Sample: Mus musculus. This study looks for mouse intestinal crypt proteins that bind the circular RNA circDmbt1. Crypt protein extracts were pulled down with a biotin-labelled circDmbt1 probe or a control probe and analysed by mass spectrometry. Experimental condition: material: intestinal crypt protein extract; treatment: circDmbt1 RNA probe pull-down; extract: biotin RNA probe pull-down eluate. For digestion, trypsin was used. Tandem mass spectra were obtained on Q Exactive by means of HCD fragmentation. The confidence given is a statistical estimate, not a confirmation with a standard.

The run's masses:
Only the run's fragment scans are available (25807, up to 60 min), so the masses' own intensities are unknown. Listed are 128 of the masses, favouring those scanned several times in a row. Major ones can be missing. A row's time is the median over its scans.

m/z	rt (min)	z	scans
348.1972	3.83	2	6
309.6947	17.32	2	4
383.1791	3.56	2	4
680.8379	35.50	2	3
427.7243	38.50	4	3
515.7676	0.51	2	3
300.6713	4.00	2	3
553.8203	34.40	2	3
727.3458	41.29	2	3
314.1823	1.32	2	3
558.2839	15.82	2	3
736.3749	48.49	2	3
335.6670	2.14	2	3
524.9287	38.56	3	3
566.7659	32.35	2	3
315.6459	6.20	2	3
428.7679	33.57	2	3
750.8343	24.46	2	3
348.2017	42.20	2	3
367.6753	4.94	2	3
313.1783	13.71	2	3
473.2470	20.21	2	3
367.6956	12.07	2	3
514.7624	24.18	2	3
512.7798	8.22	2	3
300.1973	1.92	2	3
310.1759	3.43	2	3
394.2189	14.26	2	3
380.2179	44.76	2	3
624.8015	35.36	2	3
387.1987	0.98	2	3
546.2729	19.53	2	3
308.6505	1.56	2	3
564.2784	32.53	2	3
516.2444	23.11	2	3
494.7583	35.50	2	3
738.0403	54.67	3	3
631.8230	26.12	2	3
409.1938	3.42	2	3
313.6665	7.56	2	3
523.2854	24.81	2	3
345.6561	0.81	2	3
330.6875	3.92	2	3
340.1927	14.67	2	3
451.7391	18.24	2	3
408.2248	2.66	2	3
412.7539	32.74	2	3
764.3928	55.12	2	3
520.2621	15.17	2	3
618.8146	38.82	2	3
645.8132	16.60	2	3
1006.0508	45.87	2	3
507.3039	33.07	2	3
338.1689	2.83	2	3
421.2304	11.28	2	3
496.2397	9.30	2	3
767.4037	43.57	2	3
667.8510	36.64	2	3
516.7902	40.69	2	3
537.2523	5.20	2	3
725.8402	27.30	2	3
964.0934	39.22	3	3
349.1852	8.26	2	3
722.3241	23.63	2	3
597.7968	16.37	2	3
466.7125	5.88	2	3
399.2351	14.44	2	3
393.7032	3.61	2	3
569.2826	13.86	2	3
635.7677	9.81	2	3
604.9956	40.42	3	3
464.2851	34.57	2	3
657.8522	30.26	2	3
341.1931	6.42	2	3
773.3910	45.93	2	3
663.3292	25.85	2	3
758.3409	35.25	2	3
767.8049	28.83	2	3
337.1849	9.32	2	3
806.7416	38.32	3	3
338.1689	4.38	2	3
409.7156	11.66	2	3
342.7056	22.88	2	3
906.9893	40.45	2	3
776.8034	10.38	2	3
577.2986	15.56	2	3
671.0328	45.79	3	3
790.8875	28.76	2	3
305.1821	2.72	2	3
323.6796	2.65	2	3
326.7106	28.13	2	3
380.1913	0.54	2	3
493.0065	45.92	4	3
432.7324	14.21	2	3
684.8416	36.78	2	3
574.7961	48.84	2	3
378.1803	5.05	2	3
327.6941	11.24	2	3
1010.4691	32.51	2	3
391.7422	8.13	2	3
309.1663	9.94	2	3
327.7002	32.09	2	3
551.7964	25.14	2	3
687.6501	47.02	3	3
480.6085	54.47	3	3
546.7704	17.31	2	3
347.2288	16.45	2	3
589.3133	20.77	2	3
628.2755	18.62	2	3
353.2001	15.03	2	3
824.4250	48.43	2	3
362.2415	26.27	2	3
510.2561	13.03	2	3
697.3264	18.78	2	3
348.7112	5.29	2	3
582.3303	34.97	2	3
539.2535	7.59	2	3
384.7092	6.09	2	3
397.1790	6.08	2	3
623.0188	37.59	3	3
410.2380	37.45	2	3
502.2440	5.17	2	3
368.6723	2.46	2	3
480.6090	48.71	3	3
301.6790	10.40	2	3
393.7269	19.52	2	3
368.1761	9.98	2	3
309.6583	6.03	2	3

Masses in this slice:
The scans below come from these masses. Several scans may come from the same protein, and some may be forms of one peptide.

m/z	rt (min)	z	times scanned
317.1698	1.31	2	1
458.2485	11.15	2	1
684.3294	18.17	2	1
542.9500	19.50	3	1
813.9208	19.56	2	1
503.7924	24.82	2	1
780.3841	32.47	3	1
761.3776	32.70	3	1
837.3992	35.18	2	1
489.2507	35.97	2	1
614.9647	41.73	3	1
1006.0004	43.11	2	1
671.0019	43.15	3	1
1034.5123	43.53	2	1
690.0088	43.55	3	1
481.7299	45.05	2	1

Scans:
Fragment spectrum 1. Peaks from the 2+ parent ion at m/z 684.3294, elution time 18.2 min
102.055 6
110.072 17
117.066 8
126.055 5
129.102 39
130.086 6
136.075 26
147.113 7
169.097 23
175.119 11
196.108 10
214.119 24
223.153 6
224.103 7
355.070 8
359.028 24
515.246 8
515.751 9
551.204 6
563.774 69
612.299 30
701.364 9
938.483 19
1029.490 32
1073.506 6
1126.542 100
Best hit: not identified

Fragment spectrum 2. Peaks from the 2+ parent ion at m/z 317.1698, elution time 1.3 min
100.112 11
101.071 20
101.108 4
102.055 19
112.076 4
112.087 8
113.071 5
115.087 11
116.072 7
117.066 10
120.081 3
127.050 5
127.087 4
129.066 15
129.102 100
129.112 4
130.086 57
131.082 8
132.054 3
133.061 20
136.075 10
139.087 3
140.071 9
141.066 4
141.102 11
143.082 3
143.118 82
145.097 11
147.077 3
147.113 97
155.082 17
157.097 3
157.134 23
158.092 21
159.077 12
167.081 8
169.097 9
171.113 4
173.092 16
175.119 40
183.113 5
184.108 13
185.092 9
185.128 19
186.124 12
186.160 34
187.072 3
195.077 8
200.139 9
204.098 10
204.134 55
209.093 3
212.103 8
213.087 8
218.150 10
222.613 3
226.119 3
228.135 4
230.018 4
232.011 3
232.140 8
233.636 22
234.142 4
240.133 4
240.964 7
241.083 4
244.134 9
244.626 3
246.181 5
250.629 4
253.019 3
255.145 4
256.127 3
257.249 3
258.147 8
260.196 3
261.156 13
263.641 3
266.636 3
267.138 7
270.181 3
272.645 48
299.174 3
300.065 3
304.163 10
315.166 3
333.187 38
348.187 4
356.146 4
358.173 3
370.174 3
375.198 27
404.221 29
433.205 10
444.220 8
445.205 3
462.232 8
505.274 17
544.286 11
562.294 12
Best hit: AGTATGR (prob. 98%)
Protein: ATP synthase F(1) complex catalytic subunit beta, mitochondrial (Atp5f1b, P56480)
Ion assignments:
101.071	a2
112.087	Imm-R-NH3
129.066	b2
129.112	Imm-R
158.092	y1-NH3
175.119	y1
212.103	b3-H2O
232.140	y2
244.134	y5-H2O^2
244.626	y5-NH3^2
272.645	y6-H2O^2
333.187	y3
404.221	y4
505.274	y5
544.286	y6-H2O
562.294	y6

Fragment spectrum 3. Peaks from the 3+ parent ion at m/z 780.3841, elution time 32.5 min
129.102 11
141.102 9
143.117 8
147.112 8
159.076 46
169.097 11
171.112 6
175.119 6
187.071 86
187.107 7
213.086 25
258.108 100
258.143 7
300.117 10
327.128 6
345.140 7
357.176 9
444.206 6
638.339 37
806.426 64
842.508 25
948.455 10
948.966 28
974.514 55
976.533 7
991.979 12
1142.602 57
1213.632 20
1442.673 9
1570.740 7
Best hit: DAAVSPDLGAGGDAPAPAPAPAH(+57.02)TR (prob. 35%)
Protein: Diacylglycerol O-acyltransferase 1 (Dgat1, Q9Z2A7), if the peptide is right
Ion assignments:
141.102	internal AP-CO
143.117	internal AV-CO
159.076	a2
169.097	internal AP
171.112	internal AV
175.119	y1
187.071	b2
187.107	internal VS
213.086	internal PD
258.108	b3
258.143	internal AVS
300.117	internal SPD
357.176	b4
444.206	b5
638.339	y5
806.426	y7
948.455	y20^2
974.514	y9
991.979	y21^2
1142.602	y11
1213.632	y12

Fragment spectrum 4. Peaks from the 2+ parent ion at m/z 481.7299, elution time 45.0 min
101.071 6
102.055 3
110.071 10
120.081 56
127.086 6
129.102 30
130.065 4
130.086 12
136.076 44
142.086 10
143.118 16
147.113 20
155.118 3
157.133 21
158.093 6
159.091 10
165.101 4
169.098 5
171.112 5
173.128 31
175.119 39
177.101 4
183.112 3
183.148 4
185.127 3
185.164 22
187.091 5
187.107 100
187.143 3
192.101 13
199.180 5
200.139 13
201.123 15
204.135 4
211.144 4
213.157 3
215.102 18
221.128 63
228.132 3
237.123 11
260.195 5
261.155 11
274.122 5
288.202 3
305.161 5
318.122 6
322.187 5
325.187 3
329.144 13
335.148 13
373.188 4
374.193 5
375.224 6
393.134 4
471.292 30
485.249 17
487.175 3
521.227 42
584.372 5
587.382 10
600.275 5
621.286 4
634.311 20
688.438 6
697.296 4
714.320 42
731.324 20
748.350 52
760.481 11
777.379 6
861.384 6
Best hit: DVNLWC(+57.02)R (prob. 99%)
Protein: Diacylglycerol O-acyltransferase 1 (Dgat1, Q9Z2A7)
Ion assignments:
158.093	y1-NH3
159.091	Imm-W
175.119	y1
187.107	a2
215.102	b2
318.122	y2-NH3
329.144	b3
335.148	y2
521.227	y3
634.311	y4
731.324	y5-NH3
748.350	y5

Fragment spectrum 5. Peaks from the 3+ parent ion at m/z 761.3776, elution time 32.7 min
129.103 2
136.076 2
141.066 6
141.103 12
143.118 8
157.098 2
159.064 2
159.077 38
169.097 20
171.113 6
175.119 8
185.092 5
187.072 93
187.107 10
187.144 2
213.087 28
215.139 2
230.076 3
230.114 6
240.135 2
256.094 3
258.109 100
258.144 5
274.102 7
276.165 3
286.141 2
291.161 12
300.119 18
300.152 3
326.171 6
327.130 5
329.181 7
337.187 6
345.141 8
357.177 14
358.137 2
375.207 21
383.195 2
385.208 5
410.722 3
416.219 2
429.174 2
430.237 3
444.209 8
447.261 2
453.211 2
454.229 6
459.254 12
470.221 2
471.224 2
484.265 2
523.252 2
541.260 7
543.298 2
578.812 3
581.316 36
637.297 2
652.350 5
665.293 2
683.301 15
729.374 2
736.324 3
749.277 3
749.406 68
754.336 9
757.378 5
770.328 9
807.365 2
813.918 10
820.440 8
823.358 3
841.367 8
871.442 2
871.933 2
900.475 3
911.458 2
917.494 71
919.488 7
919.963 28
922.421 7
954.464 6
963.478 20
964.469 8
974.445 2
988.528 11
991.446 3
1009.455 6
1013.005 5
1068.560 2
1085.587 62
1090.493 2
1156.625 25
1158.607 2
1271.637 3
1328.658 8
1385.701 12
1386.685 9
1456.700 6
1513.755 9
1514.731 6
Best hit: DAAVSPDLGAGGDAPAPAPAPAHTR (prob. 99%)
Protein: Diacylglycerol O-acyltransferase 1 (Dgat1, Q9Z2A7)
Ion assignments:
141.103	internal AP-CO
143.118	internal AV-CO
157.098	internal SP-CO
159.077	a2
169.097	internal AP
171.113	internal AV
175.119	y1
185.092	internal SP
187.072	b2
187.107	internal VS
213.087	internal PD
230.076	internal GGD
230.114	a3
240.135	internal APA
258.109	b3
258.144	internal AVS
276.165	y2
286.141	internal DLG
291.161	y5^2
300.119	internal SPD
326.171	internal PDL
329.181	a4
337.187	internal APAP
357.177	b4
375.207	y7^2
383.195	internal PDLG
410.722	y8^2
444.209	b5
454.229	internal PDLGA
459.254	y9^2
484.265	y4
523.252	b6-H2O
541.260	b6
543.298	y11^2
578.812	y12^2
581.316	y5
652.350	y6
749.406	y7
757.378	y17^2
813.918	y18^2
820.440	y8
871.442	y19^2
900.475	y9-NH3
911.458	y20-NH3^2
917.494	y9
919.963	y20^2
954.464	b11
963.478	y21^2
988.528	y10
1013.005	y22^2
1068.560	y11-NH3
1085.587	y11
1156.625	y12
1271.637	y13
1328.658	y14
1385.701	y15
1456.700	y16
1513.755	y17

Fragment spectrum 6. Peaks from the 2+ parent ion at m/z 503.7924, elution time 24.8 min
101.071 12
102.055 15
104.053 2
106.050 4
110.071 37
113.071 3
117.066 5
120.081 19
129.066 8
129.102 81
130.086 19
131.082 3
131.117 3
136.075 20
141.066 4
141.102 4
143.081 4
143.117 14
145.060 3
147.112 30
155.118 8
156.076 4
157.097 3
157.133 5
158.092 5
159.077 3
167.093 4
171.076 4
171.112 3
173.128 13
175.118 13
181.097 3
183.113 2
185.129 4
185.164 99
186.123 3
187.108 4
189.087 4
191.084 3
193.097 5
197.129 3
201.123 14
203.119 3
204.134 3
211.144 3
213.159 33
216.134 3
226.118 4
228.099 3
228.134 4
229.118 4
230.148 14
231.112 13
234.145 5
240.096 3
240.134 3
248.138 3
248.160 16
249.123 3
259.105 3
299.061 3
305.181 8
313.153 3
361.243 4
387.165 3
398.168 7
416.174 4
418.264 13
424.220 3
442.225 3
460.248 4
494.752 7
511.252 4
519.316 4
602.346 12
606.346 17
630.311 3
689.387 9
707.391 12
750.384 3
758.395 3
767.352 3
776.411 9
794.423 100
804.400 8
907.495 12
Best hit: VLSTSTGLTK (prob. 99%)
Protein: RNA-binding protein 26 (Rbm26, Q6NZN0)
Ion assignments:
129.102	y1-H2O
130.086	y1-NH3
131.082	internal TG-CO
141.066	internal TG-H2O
143.117	internal GL-CO
147.112	y1
159.077	internal TG
171.076	internal ST-H2O
171.112	internal GL
173.128	internal LS-CO
183.113	internal LS-H2O
185.164	a2
189.087	internal ST
201.123	internal LS
213.159	b2
230.148	y2-H2O
248.160	y2
361.243	y3
418.264	y4
519.316	y5
606.346	y6
689.387	y7-H2O
707.391	y7
776.411	y8-H2O
794.423	y8

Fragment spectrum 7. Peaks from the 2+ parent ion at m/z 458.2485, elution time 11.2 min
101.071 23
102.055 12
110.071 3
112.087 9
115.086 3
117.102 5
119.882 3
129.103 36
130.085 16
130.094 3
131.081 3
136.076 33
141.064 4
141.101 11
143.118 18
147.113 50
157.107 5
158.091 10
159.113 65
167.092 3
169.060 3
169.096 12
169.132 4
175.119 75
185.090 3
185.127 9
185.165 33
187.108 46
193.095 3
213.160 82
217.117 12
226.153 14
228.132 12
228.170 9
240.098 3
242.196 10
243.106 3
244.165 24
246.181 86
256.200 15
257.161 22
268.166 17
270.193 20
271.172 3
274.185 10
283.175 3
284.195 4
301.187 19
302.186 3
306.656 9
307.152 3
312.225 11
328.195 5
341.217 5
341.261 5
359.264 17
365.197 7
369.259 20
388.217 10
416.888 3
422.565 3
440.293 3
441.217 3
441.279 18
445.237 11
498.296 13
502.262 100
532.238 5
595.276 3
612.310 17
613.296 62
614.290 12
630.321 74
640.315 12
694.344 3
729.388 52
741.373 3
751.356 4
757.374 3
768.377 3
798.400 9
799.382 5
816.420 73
Best hit: VSVQGGSGPK (prob. 99%)
Protein: Diacylglycerol O-acyltransferase 1 (Dgat1, Q9Z2A7)
Ion assignments:
101.071	Imm-Q
129.103	y1-H2O
130.085	y1-NH3
147.113	y1
159.113	a2
169.096	b2-H2O
187.108	b2
226.153	y2-H2O
228.132	internal VQ
244.165	y2
268.166	b3-H2O
283.175	y3-H2O
301.187	y3
306.656	y7-H2O^2
307.152	y7-NH3^2
365.197	y8^2
388.217	y4
445.237	y5
502.262	y6
612.310	y7-H2O
613.296	y7-NH3
630.321	y7
729.388	y8
816.420	y9

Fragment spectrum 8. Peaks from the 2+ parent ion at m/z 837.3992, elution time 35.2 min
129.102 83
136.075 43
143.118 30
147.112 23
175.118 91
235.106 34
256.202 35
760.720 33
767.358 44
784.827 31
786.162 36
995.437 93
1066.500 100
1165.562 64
Best hit: KGC(+57.02)YVALDQEAYTR (prob. 90%)
Protein: Long-chain fatty acid transport protein 4 (Slc27a4, Q91VE0)
Ion assignments:
136.075	Imm-Y
175.118	y1
235.106	internal AY
767.358	y6
1066.500	y9
1165.562	y10

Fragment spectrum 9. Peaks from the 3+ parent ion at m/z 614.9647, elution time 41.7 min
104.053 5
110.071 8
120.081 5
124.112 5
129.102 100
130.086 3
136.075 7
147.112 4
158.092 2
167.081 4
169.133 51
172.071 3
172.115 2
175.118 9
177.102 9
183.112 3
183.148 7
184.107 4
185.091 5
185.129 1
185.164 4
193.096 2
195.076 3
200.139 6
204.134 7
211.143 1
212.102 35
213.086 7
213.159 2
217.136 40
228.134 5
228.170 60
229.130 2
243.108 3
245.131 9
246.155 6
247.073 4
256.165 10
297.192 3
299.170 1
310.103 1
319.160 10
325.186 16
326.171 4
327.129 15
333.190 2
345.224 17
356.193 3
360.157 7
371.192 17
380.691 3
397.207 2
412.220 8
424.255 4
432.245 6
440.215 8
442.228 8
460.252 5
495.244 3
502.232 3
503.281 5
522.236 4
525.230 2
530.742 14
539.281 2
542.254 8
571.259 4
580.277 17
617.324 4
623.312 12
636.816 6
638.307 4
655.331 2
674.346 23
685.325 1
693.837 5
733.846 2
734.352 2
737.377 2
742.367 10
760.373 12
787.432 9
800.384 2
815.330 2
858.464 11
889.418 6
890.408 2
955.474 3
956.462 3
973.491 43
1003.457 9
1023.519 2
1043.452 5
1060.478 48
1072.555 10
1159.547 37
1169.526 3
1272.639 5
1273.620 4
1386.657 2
Best hit: IMDPNIVGNEHYDVAR (prob. 99%)
Protein: ATP synthase F(1) complex catalytic subunit beta, mitochondrial (Atp5f1b, P56480)
Ion assignments:
104.053	Imm-M
110.071	Imm-H
136.075	Imm-Y
158.092	y1-NH3
175.118	y1
217.136	a2
229.130	y2-NH3
245.131	b2
246.155	y2
325.186	internal PNI
327.129	internal DPN
345.224	y3
360.157	b3
380.691	y6^2
424.255	internal PNIV
440.215	internal DPNI
460.252	y4
495.244	y13^3
502.232	y8^2
530.742	y9^2
571.259	b5
580.277	y10^2
623.312	y5
636.816	y11^2
685.325	y12-NH3^2
693.837	y12^2
733.846	y13-NH3^2
734.352	y13-NH3^2 M+1
742.367	y13^2
760.373	y6
889.418	y7
1003.457	y8
1043.452	y9-NH3
1060.478	y9
1159.547	y10
1272.639	y11

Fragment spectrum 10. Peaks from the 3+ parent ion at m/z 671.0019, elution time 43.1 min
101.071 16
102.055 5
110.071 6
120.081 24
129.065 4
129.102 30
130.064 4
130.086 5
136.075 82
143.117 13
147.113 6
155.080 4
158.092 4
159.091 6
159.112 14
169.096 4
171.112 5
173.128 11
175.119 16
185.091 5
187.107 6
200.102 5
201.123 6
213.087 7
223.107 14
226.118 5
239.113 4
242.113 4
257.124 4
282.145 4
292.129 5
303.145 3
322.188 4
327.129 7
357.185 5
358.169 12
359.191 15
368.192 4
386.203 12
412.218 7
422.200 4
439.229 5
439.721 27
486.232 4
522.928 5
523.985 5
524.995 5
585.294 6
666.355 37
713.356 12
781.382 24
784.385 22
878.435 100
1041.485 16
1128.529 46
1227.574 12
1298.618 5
Best hit: VSGAAAQQAVSYPDNLTYR (prob. 99%)
Protein: Diacylglycerol O-acyltransferase 1 (Dgat1, Q9Z2A7)
Ion assignments:
101.071	Imm-Q
129.065	internal GA
136.075	Imm-Y
143.117	internal AV-CO
158.092	y1-NH3
159.112	a2
169.096	b2-H2O
171.112	internal AV
175.119	y1
185.091	internal PD-CO
187.107	b2
200.102	internal AQ
213.087	internal PD
226.118	b3-H2O
257.124	internal QQ
327.129	internal PDN
368.192	b5-H2O
386.203	b5
422.200	y3-NH3
439.229	y3
439.721	y7^2
585.294	b7
666.355	y5
713.356	b8
781.382	y6
784.385	b9
878.435	y7
1128.529	y9

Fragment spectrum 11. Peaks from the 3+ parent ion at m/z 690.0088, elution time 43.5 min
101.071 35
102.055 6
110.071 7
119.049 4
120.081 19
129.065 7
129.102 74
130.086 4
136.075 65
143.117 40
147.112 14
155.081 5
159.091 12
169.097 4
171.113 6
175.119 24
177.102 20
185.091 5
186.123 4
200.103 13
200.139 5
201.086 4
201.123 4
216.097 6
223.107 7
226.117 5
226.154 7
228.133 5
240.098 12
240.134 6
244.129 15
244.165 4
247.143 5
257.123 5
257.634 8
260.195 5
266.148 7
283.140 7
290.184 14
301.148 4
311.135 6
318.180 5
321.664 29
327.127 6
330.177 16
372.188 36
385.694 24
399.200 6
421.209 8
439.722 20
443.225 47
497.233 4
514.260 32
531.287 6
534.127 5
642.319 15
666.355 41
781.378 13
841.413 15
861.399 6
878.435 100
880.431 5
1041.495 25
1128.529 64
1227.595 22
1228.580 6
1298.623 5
Against scan 10, this peptide measures about 57.02 Da heavier. Shared peaks include that scan's y1, y5, y6, y7, y7^2 and y9. Moved by the same mass: that scan's b2 to 244.129, b5 to 443.225, b7 to 642.319, b9 to 841.413.
Best hit: (+57.02)-VSGAAAQQAVSYPDNLTYR (prob. 70%)
Protein: Diacylglycerol O-acyltransferase 1 (Dgat1, Q9Z2A7), if the peptide is right
Ion assignments:
101.071	Imm-Q
129.065	internal GA
129.102	a1
136.075	Imm-Y
143.117	internal AV-CO
171.113	internal AV
175.119	y1
200.103	internal AQ
200.139	internal NL-CO
216.097	internal SGA
226.117	b2-H2O
228.133	internal NL
244.129	b2
257.123	internal QQ
283.140	b3-H2O
301.148	b3
327.127	internal PDN
372.188	b4
399.200	internal AAQQ
421.209	internal AVSY
439.722	y7^2
443.225	b5
514.260	b6
642.319	b7
666.355	y5
781.378	y6
841.413	b9
861.399	y7-NH3
878.435	y7
1041.495	y8
1128.529	y9
1227.595	y10
1298.623	y11

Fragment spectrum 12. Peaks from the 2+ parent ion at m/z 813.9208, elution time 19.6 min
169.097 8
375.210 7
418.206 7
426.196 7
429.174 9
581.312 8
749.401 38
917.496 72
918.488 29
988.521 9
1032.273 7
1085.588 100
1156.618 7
Against scan 5, the neutral mass is about 655.28 Da lighter. Shared peaks include that scan's y5, y7, y9, y10, y11 and y12.
Best hit: LGAGGDAPAPAPAPAHTR (prob. 90%)
Protein: Diacylglycerol O-acyltransferase 1 (Dgat1, Q9Z2A7)
Ion assignments:
169.097	internal AP
581.312	y5
749.401	y7
917.496	y9
988.521	y10
1085.588	y11
1156.618	y12

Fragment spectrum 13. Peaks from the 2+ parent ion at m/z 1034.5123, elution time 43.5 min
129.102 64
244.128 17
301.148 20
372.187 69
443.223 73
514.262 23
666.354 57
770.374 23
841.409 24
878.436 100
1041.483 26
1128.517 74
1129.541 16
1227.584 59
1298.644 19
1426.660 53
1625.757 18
Against scan 10, this peptide measures about 57.03 Da heavier. Shared peaks include scan 10's y5, y7 and y9. Shifted by that mass: that scan's b2 to 244.128, b5 to 443.223, b8 to 770.374, b9 to 841.409.
Best hit: (+57.02)-VSGAAAQQAVSYPDNLTYR (prob. 75%)
Protein: Diacylglycerol O-acyltransferase 1 (Dgat1, Q9Z2A7), if the peptide is right
Ion assignments:
129.102	a1
244.128	b2
301.148	b3
372.187	b4
443.223	b5
514.262	b6
666.354	y5
770.374	b8
841.409	b9
878.436	y7
1041.483	y8
1128.517	y9
1227.584	y10
1298.644	y11

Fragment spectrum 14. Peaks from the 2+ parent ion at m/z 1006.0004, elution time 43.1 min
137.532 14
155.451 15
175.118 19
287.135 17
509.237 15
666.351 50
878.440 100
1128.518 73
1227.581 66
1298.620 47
The same neutral mass as scan 10, at another charge and at about the same time. Shared peaks include that scan's y1, y5, y7 and y9.
Best hit: VSGAAAQQAVSYPDNLTYR (prob. 90%)
Protein: Diacylglycerol O-acyltransferase 1 (Dgat1, Q9Z2A7)
Ion assignments:
175.118	y1
287.135	internal SGAA
666.351	y5
878.440	y7
1128.518	y9
1227.581	y10
1298.620	y11

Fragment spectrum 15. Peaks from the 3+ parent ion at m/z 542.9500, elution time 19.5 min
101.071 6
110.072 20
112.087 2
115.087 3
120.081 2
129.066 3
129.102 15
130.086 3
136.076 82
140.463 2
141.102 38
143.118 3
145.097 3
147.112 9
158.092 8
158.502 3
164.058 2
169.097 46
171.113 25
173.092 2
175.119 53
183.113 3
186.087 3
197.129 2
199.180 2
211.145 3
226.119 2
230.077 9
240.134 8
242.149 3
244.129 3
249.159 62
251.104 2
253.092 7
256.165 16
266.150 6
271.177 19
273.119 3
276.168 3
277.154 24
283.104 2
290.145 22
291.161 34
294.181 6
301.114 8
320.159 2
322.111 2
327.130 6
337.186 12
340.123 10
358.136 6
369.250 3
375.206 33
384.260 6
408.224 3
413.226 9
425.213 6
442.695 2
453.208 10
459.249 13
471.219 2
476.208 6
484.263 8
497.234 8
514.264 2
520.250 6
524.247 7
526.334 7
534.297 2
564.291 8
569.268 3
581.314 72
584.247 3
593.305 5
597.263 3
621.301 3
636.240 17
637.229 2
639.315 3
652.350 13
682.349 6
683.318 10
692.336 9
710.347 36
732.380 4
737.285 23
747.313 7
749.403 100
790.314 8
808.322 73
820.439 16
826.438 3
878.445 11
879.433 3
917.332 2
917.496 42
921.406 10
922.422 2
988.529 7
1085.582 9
The same neutral mass as scan 12, at another charge and at about the same time. Recurring here: that scan's y5, y7, y9, y10 and y11.
Best hit: LGAGGDAPAPAPAPAHTR (prob. 99%)
Protein: Diacylglycerol O-acyltransferase 1 (Dgat1, Q9Z2A7)
Ion assignments:
101.071	internal GA-CO
110.072	Imm-H
112.087	Imm-R-NH3
129.066	internal GA
141.102	internal AP-CO
143.118	a2
158.092	y1-NH3
169.097	internal AP
171.113	b2
175.119	y1
186.087	internal GAG
230.077	internal GGD
240.134	internal APA
242.149	b3
266.150	internal PAP
276.168	y2
291.161	y5^2
301.114	internal AGGD
337.186	internal APAP
375.206	y7^2
413.226	y3
453.208	b6-H2O
459.249	y9^2
471.219	b6
484.263	y4
524.247	b7-H2O
534.297	y11-H2O^2
564.291	y5-NH3
581.314	y5
621.301	b8-H2O
639.315	b8
652.350	y6
682.349	a9
692.336	b9-H2O
710.347	b9
732.380	y7-NH3
749.403	y7
820.439	y8
878.445	b11
917.496	y9
988.529	y10
1085.582	y11

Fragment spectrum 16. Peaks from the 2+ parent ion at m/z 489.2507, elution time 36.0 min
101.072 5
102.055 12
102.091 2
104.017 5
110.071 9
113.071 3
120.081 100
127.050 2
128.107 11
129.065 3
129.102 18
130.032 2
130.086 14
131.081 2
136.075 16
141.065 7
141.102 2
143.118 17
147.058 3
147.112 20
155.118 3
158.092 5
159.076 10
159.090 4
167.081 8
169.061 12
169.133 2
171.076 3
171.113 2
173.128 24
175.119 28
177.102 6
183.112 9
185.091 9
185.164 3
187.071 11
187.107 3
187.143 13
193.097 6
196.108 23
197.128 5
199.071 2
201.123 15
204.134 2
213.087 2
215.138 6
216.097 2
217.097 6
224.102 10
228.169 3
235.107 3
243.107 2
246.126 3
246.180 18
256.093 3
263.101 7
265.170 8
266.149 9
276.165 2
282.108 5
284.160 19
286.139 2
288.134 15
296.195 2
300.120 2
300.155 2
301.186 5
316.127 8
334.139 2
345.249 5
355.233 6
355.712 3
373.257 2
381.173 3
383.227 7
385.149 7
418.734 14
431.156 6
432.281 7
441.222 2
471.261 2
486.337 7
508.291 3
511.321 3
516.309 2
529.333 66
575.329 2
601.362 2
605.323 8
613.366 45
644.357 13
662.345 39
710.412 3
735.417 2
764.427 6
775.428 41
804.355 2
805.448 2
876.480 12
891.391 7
Best hit: EGFDPSVVK (prob. 99%)
Protein: Long-chain fatty acid transport protein 4 (Slc27a4, Q91VE0)
Ion assignments:
102.055	a1
120.081	Imm-F
129.102	y1-H2O
130.086	y1-NH3
147.112	y1
159.076	a2
169.061	b2-H2O
187.071	b2
228.169	y2-H2O
246.180	y2
265.170	y5^2
266.149	internal PSV-H2O
282.108	internal DPS-H2O
284.160	internal PSV
300.120	internal DPS
316.127	b3-H2O
334.139	b3
345.249	y3
383.227	internal PSVV
431.156	b4-H2O
432.281	y4
511.321	y5-H2O
529.333	y5
644.357	y6

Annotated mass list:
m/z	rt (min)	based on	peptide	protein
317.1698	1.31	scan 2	AGTATGR	Atp5f1b
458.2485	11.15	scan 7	VSVQGGSGPK	Dgat1
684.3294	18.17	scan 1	no label	-
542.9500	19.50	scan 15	LGAGGDAPAPAPAPAHTR	Dgat1
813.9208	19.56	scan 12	LGAGGDAPAPAPAPAHTR	Dgat1
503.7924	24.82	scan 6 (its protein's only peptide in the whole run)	VLSTSTGLTK	Rbm26 (rests on one peptide)
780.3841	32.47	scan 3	DAAVSPDLGAGGDAPAPAPAPAH(+57.02)TR (only a guess)	Dgat1, if the peptide is right
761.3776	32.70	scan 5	DAAVSPDLGAGGDAPAPAPAPAHTR	Dgat1
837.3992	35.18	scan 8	KGC(+57.02)YVALDQEAYTR	Slc27a4
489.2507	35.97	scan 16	EGFDPSVVK	Slc27a4
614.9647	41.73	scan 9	IMDPNIVGNEHYDVAR	Atp5f1b
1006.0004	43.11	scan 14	VSGAAAQQAVSYPDNLTYR	Dgat1
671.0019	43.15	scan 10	VSGAAAQQAVSYPDNLTYR	Dgat1
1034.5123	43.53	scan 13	(+57.02)-VSGAAAQQAVSYPDNLTYR (uncertain)	Dgat1, if the peptide is right
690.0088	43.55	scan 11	(+57.02)-VSGAAAQQAVSYPDNLTYR (uncertain)	Dgat1, if the peptide is right
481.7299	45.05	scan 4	DVNLWC(+57.02)R	Dgat1

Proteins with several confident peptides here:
- Scans 2 and 9: 2 peptides of ATP synthase F(1) complex catalytic subunit beta, mitochondrial (Atp5f1b, P56480). These scans cover residues 56-62 and 407-422 of its 529 residues.
- Scans 4, 5, 7, 10, 12, 14 and 15: 5 peptides of Diacylglycerol O-acyltransferase 1 (Dgat1, Q9Z2A7). These scans cover residues 19-28, 36-60, 222-228 and 243-261 of its 498 residues. Scans 3, 11 and 13 may belong here too.
- Scans 8 and 16: 2 peptides of Long-chain fatty acid transport protein 4 (Slc27a4, Q91VE0). These scans cover residues 604-612 and 622-635 of its 643 residues.